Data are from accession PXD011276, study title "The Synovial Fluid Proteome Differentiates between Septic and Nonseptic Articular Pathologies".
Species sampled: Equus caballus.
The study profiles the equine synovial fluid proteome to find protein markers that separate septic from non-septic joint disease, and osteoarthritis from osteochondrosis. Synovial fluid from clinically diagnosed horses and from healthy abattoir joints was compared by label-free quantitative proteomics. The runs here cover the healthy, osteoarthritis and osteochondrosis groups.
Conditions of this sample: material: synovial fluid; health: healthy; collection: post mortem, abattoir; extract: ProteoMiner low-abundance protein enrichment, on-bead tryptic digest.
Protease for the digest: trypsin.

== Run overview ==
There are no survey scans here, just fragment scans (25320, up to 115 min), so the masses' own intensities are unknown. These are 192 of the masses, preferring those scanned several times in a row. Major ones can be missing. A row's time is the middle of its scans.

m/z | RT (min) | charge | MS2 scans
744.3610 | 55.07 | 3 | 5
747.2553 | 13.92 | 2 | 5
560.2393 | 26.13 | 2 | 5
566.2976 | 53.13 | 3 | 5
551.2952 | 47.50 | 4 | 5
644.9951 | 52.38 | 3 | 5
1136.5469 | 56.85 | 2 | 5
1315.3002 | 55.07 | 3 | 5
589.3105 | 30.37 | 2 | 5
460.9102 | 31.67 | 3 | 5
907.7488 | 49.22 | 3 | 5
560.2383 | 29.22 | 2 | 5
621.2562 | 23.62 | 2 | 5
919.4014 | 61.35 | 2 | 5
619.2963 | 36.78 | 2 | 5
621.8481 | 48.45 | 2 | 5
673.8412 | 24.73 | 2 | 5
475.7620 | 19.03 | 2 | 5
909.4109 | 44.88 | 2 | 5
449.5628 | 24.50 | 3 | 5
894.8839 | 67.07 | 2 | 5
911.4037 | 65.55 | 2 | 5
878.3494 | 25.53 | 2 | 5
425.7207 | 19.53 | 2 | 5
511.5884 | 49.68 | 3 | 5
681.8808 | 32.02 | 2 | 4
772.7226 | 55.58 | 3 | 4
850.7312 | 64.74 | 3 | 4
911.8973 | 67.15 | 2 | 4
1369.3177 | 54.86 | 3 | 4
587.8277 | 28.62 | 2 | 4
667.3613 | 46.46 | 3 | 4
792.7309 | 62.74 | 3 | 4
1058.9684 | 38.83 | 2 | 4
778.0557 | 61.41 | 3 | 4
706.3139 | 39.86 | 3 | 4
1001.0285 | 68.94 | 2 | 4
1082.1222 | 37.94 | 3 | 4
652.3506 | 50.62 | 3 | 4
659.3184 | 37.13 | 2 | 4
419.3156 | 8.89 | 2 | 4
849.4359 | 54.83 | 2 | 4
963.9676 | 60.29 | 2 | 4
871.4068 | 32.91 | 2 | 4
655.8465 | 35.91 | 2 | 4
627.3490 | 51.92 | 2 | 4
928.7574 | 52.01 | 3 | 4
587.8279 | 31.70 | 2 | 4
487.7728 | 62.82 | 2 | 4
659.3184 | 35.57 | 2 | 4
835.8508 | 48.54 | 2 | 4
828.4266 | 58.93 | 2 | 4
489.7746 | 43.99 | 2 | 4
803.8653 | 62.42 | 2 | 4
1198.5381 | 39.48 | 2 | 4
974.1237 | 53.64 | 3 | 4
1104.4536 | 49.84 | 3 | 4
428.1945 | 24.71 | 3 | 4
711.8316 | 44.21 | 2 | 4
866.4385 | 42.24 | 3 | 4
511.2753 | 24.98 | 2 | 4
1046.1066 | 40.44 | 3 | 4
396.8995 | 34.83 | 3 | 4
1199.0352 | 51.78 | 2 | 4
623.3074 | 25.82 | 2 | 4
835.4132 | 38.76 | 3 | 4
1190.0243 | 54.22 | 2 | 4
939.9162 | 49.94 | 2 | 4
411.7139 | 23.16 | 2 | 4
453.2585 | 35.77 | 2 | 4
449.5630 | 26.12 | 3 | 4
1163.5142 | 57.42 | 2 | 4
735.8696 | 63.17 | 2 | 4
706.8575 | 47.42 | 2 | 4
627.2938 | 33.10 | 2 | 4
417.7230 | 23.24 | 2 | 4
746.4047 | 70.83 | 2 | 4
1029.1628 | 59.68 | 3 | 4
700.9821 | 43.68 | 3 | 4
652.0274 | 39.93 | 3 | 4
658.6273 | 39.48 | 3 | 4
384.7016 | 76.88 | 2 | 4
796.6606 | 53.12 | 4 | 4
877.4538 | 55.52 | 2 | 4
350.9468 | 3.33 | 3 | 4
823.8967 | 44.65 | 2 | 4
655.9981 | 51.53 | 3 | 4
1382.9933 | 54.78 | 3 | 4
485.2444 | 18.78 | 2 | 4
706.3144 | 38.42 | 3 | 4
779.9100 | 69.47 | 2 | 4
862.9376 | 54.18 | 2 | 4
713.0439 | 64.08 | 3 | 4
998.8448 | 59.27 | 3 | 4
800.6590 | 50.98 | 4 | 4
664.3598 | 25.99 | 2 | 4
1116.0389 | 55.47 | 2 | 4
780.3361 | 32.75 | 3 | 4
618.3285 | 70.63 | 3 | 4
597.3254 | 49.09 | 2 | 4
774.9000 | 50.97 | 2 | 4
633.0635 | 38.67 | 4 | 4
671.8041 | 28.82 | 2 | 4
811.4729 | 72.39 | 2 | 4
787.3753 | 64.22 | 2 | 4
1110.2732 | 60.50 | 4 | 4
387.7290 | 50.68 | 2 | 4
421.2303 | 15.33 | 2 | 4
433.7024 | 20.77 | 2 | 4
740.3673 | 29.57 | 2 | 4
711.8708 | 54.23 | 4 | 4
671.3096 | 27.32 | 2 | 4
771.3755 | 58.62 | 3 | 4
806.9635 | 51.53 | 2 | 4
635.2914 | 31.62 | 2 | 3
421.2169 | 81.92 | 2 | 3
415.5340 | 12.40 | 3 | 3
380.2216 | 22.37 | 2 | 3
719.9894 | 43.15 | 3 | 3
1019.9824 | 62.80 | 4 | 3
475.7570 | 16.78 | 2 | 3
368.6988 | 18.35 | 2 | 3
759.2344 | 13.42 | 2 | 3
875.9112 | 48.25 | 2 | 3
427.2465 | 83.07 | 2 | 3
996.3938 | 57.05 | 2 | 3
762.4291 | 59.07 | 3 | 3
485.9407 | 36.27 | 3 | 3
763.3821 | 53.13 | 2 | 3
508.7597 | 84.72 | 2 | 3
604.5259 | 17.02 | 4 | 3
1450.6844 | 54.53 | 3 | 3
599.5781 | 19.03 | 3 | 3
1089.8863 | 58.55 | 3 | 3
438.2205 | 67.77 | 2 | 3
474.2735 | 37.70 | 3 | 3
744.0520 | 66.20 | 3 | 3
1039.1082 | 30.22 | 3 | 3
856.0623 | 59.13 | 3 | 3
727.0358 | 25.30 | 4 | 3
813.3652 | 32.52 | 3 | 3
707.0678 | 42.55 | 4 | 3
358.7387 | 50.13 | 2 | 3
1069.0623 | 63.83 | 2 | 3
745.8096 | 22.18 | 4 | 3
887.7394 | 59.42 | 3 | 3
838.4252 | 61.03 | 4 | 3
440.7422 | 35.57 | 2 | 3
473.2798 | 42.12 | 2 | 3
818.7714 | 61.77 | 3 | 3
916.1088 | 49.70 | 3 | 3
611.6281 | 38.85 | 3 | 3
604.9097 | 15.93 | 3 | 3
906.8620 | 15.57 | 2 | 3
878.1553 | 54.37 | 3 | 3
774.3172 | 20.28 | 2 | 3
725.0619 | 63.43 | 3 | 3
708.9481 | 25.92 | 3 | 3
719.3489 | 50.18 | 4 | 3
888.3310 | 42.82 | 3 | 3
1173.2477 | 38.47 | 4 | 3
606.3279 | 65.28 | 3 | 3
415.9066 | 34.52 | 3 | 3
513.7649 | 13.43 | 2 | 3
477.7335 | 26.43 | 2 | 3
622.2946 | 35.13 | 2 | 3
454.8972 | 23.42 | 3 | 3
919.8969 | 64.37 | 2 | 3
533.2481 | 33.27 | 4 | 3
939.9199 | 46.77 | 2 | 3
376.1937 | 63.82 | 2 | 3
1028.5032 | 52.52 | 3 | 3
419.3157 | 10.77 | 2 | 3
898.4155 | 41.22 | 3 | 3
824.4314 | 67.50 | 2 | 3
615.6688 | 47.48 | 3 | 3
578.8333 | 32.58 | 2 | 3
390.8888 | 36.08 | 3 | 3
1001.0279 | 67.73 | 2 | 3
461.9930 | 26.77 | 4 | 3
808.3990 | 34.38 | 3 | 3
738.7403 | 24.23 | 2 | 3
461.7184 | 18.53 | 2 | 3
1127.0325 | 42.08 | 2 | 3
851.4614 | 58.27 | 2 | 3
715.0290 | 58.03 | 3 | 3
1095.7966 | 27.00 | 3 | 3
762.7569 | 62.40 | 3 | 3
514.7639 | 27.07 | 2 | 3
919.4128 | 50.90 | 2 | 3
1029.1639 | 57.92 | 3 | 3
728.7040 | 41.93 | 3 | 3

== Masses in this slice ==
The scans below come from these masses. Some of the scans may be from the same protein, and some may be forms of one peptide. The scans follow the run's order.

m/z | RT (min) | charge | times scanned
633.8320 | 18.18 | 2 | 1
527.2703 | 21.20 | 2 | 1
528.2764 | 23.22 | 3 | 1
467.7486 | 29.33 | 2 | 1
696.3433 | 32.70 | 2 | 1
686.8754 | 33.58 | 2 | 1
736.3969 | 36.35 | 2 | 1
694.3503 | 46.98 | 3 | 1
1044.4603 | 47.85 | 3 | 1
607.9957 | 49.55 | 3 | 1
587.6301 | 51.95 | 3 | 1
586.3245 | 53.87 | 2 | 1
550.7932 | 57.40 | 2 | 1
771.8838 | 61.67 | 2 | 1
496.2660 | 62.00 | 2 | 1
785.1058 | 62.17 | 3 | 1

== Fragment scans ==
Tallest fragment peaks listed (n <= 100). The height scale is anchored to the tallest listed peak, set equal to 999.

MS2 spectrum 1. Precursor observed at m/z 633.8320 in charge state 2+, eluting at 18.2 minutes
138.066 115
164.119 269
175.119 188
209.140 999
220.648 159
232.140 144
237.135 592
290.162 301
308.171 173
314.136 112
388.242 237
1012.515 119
Match: HVAVLDEDRGR [high, 99%]
Source protein: Hexokinase-3 (HK3, F6Z3G9)
Annotation: a2 = 209.140, b2 = 237.135, b3-H2O = 290.162, y3 = 388.242, y1 = 175.119, b3 = 308.171, y2 = 232.140, y9-H2O = 1012.515

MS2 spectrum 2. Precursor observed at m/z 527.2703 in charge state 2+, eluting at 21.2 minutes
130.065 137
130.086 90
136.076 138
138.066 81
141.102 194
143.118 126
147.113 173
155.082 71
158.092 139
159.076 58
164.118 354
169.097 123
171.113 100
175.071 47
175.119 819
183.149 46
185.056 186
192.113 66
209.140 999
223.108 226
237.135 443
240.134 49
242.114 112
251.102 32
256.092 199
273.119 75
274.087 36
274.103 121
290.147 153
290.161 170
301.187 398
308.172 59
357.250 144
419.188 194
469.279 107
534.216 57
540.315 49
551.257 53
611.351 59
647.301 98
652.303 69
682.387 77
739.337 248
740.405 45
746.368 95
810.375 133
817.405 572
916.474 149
Relative to scan 1, the neutral mass is about 213.12 Da lighter. Recurring here: scan 1's b2, b3 and y1.
Match: HVAVLDEDR [high, 99%]
Source protein: Hexokinase-3 (HK3, F6Z3G9)
Annotation: a2 = 209.140, y1 = 175.119, y7 = 817.405, b2 = 237.135, y3 = 419.188, b3-H2O = 290.161, y2 = 290.147, y8 = 916.474, y1-NH3 = 158.092, int VA-CO = 143.118, int VA = 171.113, y5 = 647.301, y6 = 746.368, y2-NH3 = 273.119, b3 = 308.172, y4 = 534.216

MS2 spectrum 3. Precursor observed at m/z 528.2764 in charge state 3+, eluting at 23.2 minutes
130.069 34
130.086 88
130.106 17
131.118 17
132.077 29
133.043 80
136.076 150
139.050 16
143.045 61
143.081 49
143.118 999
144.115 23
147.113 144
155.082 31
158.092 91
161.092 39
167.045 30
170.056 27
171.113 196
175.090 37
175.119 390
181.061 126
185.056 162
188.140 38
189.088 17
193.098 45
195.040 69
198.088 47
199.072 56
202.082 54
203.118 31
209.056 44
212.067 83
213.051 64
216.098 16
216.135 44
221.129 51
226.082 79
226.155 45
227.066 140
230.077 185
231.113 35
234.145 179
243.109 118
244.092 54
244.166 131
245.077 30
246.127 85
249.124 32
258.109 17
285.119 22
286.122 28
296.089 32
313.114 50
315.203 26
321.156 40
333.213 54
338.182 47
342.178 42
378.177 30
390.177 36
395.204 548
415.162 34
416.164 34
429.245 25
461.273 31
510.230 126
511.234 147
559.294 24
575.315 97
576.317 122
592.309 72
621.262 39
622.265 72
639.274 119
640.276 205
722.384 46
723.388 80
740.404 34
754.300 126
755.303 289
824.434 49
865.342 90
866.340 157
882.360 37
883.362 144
Match: unassigned
Seems to contain ions of: GLQDEDGYR, 2+, precursor 526.74. Ions: b2 = 171.113, y1 = 175.119, y2 = 338.182, y3 = 395.204, y4 = 510.230, y5 = 639.274, y6 = 754.300, y7 = 882.360

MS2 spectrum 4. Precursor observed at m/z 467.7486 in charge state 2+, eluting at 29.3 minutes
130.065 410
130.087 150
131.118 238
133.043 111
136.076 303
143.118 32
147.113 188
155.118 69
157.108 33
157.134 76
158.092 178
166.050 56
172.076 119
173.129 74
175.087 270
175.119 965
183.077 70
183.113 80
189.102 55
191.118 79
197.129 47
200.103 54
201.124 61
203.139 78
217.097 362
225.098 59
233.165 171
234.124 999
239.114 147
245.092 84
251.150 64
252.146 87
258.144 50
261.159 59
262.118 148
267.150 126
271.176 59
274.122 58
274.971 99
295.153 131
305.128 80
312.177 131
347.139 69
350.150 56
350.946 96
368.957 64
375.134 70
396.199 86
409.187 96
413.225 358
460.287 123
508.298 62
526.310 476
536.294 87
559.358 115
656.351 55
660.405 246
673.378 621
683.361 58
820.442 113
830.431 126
Match: NFFLTHR [high, 99%]
Source protein: Calpain-2 catalytic subunit (CAPN2, F6PGW8)
Annotation: a2 = 234.124, y1 = 175.119, y5 = 673.378, y4 = 526.310, y3 = 413.225, y1-NH3 = 158.092, int FL-CO = 233.165, b2 = 262.118, int TH = 239.114, y2-NH3 = 295.153, y2 = 312.177, y6 = 820.442, b3 = 409.187, y3-NH3 = 396.199, b2-NH3 = 245.092, y4-H2O = 508.298, int FL = 261.159, y5-NH3 = 656.351, y1-H2O = 157.108

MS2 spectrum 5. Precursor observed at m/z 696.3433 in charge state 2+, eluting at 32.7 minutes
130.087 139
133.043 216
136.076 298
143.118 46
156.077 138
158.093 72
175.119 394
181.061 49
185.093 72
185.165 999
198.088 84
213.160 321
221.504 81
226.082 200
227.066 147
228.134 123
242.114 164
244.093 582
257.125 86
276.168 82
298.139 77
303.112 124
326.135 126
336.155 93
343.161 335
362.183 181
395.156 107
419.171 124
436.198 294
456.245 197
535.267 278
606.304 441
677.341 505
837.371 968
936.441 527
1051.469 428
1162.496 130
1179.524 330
Match: LVQDVC(cam)AAVC(cam)TR [high, 99%]
Source protein: Hexokinase-3 (HK3, F6Z3G9)
Annotation: a2 = 185.165, y7 = 837.371, int QD = 244.093, y8 = 936.441, y6 = 677.341, y5 = 606.304, y9 = 1051.469, y1 = 175.119, int VQD = 343.161, y10 = 1179.524, b2 = 213.160, y3 = 436.198, y4 = 535.267, immonium C(cam) = 133.043, b4 = 456.245, y10-NH3 = 1162.496, int C(cam)AA = 303.112, y3-NH3 = 419.171, int VQ = 228.134, y2 = 276.168, y1-NH3 = 158.093

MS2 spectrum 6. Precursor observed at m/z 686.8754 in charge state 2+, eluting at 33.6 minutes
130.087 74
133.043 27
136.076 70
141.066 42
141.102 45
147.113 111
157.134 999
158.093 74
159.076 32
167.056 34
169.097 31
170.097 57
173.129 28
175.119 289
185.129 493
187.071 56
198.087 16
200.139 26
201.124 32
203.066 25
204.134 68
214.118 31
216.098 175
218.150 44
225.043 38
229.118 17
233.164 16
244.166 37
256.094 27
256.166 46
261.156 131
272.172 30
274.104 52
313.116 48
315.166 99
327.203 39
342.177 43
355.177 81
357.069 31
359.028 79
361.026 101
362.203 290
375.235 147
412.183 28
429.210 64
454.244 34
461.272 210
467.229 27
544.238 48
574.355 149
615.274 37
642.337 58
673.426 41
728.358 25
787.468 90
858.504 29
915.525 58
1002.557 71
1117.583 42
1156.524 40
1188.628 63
Match: AIADSGANVIVTGGK [high, 99%]
Source protein: T-complex protein 1 subunit theta (CCT8, A0A9L0T8Z9)
Annotation: a2 = 157.134, b2 = 185.129, y4 = 362.203, y5 = 461.272, int SGA = 216.098, y6 = 574.355, y3 = 261.156, y1 = 147.113, int VTGG = 315.166, y8 = 787.468, y1-NH3 = 130.087, y11 = 1002.557, y2 = 204.134, y13 = 1188.628, y10 = 915.525, int AD = 187.071, int ADS = 274.104, b3 = 256.166, int GANV = 342.177, int TG-H2O = 141.066, y12 = 1117.583, y7 = 673.426, int NVI = 327.203, int VT = 201.124, int TG = 159.076, int NV = 214.118, y9 = 858.504, int VT-CO = 173.129, int ADS-H2O = 256.094, int DS = 203.066, int SGA-H2O = 198.087

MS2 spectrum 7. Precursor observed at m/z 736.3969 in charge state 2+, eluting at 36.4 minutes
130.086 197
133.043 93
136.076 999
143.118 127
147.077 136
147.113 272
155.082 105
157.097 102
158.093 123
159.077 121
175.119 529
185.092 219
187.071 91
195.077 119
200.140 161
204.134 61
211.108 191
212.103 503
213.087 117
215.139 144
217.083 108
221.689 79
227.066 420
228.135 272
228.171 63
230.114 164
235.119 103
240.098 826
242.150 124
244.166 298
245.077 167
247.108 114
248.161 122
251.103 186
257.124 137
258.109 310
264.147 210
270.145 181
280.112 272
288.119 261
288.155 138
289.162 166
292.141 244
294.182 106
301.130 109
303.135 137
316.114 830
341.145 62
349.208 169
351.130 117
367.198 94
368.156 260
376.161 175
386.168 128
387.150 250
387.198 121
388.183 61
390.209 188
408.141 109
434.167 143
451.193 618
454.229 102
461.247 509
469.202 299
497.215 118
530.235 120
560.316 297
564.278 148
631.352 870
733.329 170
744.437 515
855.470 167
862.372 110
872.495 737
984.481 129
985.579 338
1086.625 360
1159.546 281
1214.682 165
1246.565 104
Match: EQQTLQIAVATGGR [high, 99%]
Source protein: Hexokinase-3 (HK3, F6Z3G9)
Annotation: y7 = 631.352, b2-H2O = 240.098, y9 = 872.495, y1 = 175.119, y8 = 744.437, y5 = 461.247, y11 = 1086.625, y10 = 985.579, b2 = 258.109, b4-H2O = 469.202, y6 = 560.316, b3-H2O = 368.156, y4 = 390.209, y9-NH3 = 855.470, y3 = 289.162, y12 = 1214.682, a2 = 230.114, b3 = 386.168, int AVA = 242.150, y1-NH3 = 158.093
Another precursor seems to contribute: NLSPSLESC(cam)VPDR, 2+, precursor 737.35. Ions: b2 = 228.135, y3 = 387.198, y6 = 733.329, y7 = 862.372, y10 = 1159.546, y11 = 1246.565

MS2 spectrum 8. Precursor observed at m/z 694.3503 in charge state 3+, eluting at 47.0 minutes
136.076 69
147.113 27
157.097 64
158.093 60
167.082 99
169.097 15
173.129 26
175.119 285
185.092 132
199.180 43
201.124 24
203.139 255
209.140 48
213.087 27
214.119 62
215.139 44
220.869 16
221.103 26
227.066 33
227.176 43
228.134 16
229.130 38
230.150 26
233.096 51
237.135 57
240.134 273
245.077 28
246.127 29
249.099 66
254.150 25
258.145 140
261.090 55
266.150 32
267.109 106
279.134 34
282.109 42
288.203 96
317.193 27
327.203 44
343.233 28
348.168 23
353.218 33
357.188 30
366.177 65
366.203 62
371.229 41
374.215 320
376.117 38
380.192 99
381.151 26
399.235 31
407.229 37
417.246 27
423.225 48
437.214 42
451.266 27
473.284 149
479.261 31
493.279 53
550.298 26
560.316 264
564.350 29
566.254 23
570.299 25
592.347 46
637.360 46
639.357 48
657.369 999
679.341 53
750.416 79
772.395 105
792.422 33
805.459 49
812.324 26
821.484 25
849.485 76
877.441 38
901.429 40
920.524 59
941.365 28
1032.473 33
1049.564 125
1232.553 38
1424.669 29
Match: GSILLEHVAEMEDPSVGAAR [high, 99%]
Source protein: Hexokinase-3 (HK3, F6Z3G9)
Annotation: y7 = 657.369, y4 = 374.215, y1 = 175.119, b3-H2O = 240.134, y6 = 560.316, y5 = 473.284, b3 = 258.145, int PS = 185.092, b10 = 1049.564, int EH = 267.109, y8 = 772.395, int LEH = 380.192, int PS-H2O = 167.082, b7 = 750.416, b8 = 849.485, int EH-H2O = 249.099, int EHV = 366.177, int VG = 157.097, y1-NH3 = 158.093, b9 = 920.524, int HV = 237.135, int EM = 261.090, int LLEH = 493.279, int EM-CO = 233.096, int HV-CO = 209.140, y7-H2O = 639.357, int IL = 227.176, int IL-CO = 199.180, int EHVA = 437.214, b4 = 371.229, y9 = 901.429, y2-NH3 = 229.130, y12 = 1232.553, int MED = 376.117, int ED-H2O = 227.066, b4-H2O = 353.218, y10 = 1032.473, int LEHV = 479.261, y4-NH3 = 357.188, b13 = 1424.669, a4 = 343.233, int ED = 245.077, y3 = 317.193, int DP = 213.087, int SI-CO = 173.129, a3 = 230.150, a8 = 821.484, int SI = 201.124, int EHV-H2O = 348.168, int VGA = 228.134

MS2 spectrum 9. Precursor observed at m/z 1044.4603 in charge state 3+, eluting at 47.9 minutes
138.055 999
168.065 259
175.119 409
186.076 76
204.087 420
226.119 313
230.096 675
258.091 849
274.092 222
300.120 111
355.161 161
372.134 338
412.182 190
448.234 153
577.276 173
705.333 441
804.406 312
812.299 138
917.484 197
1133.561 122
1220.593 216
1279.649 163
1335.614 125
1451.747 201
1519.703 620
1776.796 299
Match: QGEGSPC(cam)NPQEGLPC(cam)PSDSSELVQEC(cam)LR at M+1 [fairly high, 90%]
Source protein: Hexokinase-3 (HK3, F6Z3G9)
Annotation: y13 = 1519.703, y5 = 705.333, y1 = 175.119, int PC(cam)N = 372.134, y6 = 804.406, y15 = 1776.796, y10 = 1220.593, y7 = 917.484, int PQEG = 412.182, y4 = 577.276, int PQE = 355.161, y3 = 448.234, b8-H2O = 812.299, y11 = 1335.614, y9 = 1133.561, int PSD = 300.120

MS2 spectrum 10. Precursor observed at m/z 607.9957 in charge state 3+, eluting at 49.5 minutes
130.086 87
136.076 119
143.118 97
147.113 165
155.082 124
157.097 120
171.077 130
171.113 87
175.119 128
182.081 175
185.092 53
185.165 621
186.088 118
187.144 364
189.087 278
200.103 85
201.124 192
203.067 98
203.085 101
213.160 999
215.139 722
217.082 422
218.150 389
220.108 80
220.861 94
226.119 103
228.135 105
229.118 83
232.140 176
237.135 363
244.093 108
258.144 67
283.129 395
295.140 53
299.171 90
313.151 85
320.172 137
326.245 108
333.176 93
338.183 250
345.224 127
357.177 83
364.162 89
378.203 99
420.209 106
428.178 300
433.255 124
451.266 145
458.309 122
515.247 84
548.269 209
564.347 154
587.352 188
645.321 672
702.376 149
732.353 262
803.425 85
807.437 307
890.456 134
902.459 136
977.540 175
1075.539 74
Match: VHTILQDLGLSPGASDAK [high, 99%]
Source protein: Hexokinase-3 (HK3, F6Z3G9)
Annotation: y7 = 645.321, y2 = 218.150, b2 = 237.135, b7 = 807.437, int PGASD = 428.178, y8 = 732.353, b3 = 338.183, y6 = 548.269, y2-NH3 = 201.124, b9 = 977.540, y1 = 147.113, b5 = 564.347, b4 = 451.266, b3-H2O = 320.172, y10 = 902.459, b4-H2O = 433.255, y4 = 420.209, int PGA = 226.119, y3 = 333.176, y1-NH3 = 130.086, int SPGA = 313.151, int LQD = 357.177, int GLS = 258.144
Another precursor seems to contribute: SEVQAMVGQSTDELLGR, 3+, precursor 607.30. Ions: y1 = 175.119, b2 = 217.082, y2 = 232.140, y3 = 345.224, y4 = 458.309, b5 = 515.247, y5 = 587.352, y6 = 702.376, y7 = 803.425, y8 = 890.456, y10 = 1075.539

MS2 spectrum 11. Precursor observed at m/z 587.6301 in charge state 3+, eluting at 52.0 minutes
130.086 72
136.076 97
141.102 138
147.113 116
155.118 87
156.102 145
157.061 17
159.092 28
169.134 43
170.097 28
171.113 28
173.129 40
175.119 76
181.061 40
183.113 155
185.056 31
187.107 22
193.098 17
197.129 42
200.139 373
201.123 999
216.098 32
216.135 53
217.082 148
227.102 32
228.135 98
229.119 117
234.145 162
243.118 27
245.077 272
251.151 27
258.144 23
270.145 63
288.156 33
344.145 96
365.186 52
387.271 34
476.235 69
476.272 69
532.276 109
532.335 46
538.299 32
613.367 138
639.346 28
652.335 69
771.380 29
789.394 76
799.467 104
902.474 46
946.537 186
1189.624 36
Match: DIDEVSSLLHTSVMSK [high, 99%]
Source protein: T-complex protein 1 subunit theta (CCT8, A0A9L0T8Z9)
Annotation: a2 = 201.123, y2 = 234.145, b2 = 229.119, y1 = 147.113, b3 = 344.145, y7 = 789.394, y1-NH3 = 130.086, y6 = 652.335, int SSL-H2O = 270.145, y2-H2O = 216.135, y3 = 365.186, y8 = 902.474, y11 = 1189.624, int SSL = 288.156, y7-H2O = 771.380

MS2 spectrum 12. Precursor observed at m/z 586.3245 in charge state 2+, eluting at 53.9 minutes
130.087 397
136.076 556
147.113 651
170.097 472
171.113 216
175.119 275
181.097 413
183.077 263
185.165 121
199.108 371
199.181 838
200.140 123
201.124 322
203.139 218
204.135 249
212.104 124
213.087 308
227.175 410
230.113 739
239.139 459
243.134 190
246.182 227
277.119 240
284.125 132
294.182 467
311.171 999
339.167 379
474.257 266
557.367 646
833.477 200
Match: (pyro)-QAGVFEPTIVK [medium, 65%]
Source protein: T-complex protein 1 subunit alpha (TCP1, A0A3Q2HLJ5), if the peptide is right
Annotation: a4 = 311.171, y1 = 147.113, y5 = 557.367, y1-NH3 = 130.087, b4 = 339.167, b2 = 183.077, y2 = 246.182, y7 = 833.477, a3 = 212.104

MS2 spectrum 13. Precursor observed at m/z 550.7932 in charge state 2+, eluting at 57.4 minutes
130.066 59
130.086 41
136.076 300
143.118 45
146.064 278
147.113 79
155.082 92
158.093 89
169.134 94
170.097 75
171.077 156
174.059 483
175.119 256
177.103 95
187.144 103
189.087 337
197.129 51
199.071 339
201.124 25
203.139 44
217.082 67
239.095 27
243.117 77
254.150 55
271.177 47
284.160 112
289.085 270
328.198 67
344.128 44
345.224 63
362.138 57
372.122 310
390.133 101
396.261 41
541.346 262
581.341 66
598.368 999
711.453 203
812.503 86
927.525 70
Match: (ac)-MDTIGPVGLR [high, 99%]
Source protein: Hexokinase-3 (HK3, F6Z3G9)
Annotation: y6 = 598.368, b1 = 174.059, int DT-H2O = 199.071, int DT-CO = 189.087, b3-H2O = 372.122, a1 = 146.064, b2 = 289.085, y5 = 541.346, y1 = 175.119, y7 = 711.453, b3 = 390.133, int PV-CO = 169.134, int GP = 155.082, y1-NH3 = 158.093, y8 = 812.503, y9 = 927.525, y3-NH3 = 328.198, int DT = 217.082, y6-NH3 = 581.341, y3 = 345.224, a3 = 362.138, int GPV = 254.150, int PV = 197.129, y5^2+ = 271.177

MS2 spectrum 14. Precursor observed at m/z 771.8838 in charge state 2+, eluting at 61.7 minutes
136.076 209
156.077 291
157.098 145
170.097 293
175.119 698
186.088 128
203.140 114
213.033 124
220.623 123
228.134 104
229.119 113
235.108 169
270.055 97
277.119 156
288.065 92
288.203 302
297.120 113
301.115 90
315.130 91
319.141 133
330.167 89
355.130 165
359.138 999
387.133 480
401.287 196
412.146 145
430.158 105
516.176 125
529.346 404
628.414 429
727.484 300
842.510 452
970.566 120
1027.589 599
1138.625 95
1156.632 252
Match: C(pyrocam)SGVEGQDVVQLLR [medium, 75%]
Source protein: Hexokinase-3 (HK3, F6Z3G9), if the peptide is right
Annotation: a4 = 359.138, y1 = 175.119, y9 = 1027.589, b4 = 387.133, y7 = 842.510, y5 = 628.414, y4 = 529.346, y2 = 288.203, y6 = 727.484, y10 = 1156.632, y3 = 401.287, int GV = 157.098, int GQ = 186.088, b5 = 516.176, b2-H2O = 213.033, y8 = 970.566, int VE = 229.119, int EGQ-H2O = 297.120, int EGQD = 430.158, int VQ = 228.134, b3-H2O = 270.055, y10-H2O = 1138.625, b3 = 288.065, int EGQ = 315.130, int GQD = 301.115

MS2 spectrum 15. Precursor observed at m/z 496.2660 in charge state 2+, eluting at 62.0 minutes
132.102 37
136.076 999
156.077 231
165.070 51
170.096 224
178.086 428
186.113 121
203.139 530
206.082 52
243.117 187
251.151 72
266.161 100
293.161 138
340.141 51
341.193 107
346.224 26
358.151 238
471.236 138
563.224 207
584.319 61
Match: no reliable match

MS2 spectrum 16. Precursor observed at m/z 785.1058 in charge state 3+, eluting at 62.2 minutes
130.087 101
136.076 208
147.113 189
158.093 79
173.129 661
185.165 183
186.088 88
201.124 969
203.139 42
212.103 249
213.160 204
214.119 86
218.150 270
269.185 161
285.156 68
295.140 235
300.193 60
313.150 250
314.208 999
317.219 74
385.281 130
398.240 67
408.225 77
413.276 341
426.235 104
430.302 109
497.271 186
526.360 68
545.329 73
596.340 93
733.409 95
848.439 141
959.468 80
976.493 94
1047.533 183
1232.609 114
Match: SLLVIPNTLAVNAAQDSTDLVAK [high, 99%]
Source protein: T-complex protein 1 subunit alpha (TCP1, A0A3Q2HLJ5)
Annotation: b3 = 314.208, b2 = 201.124, a2 = 173.129, b4 = 413.276, y2 = 218.150, int PNT = 313.150, int PN = 212.103, int PNT-H2O = 295.140, int LV = 213.160, y1 = 147.113, int PNTLA = 497.271, y10 = 1047.533, int LV-CO = 185.165, y8 = 848.439, a4 = 385.281, y12 = 1232.609, y4 = 430.302, int IPNT = 426.235, y1-NH3 = 130.087, y7 = 733.409, y9 = 976.493, int PNTLAV = 596.340, int NA = 186.088, int VN = 214.119, y9-NH3 = 959.468, int NA-CO = 158.093, y3 = 317.219, y5 = 545.329, b5 = 526.360, int AVN = 285.156, int LAVN = 398.240, y3-NH3 = 300.193

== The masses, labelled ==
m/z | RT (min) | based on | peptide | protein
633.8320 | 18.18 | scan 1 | HVAVLDEDRGR | HK3
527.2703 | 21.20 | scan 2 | HVAVLDEDR | HK3
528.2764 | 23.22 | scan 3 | unknown | -
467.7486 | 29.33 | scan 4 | NFFLTHR | CAPN2
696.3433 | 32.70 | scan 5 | LVQDVC(cam)AAVC(cam)TR | HK3
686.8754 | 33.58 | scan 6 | AIADSGANVIVTGGK | CCT8
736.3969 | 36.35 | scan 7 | EQQTLQIAVATGGR | HK3
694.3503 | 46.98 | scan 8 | GSILLEHVAEMEDPSVGAAR | HK3
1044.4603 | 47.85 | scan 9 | QGEGSPC(cam)NPQEGLPC(cam)PSDSSELVQEC(cam)LR at M+1 | HK3
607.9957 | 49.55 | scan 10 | VHTILQDLGLSPGASDAK | HK3
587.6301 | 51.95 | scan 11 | DIDEVSSLLHTSVMSK | CCT8
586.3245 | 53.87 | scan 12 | (pyro)-QAGVFEPTIVK (uncertain) | TCP1, if the peptide is right
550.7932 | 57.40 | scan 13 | (ac)-MDTIGPVGLR | HK3
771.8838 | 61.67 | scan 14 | C(pyrocam)SGVEGQDVVQLLR (uncertain) | HK3, if the peptide is right
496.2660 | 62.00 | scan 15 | unknown | -
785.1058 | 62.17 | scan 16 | SLLVIPNTLAVNAAQDSTDLVAK | TCP1

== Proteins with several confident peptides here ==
- Scans 1, 2, 5, 7, 8, 9, 10 and 13: 8 peptides of Hexokinase-3 (HK3, F6Z3G9). These scans cover residues 1-38, 257-267, 345-394 and 415-428 of its 924 residues. Scan 14 may belong here too.
- Scans 6 and 11: 2 peptides of T-complex protein 1 subunit theta (CCT8, A0A9L0T8Z9). These scans cover residues 156-171 and 282-296 of its 627 residues.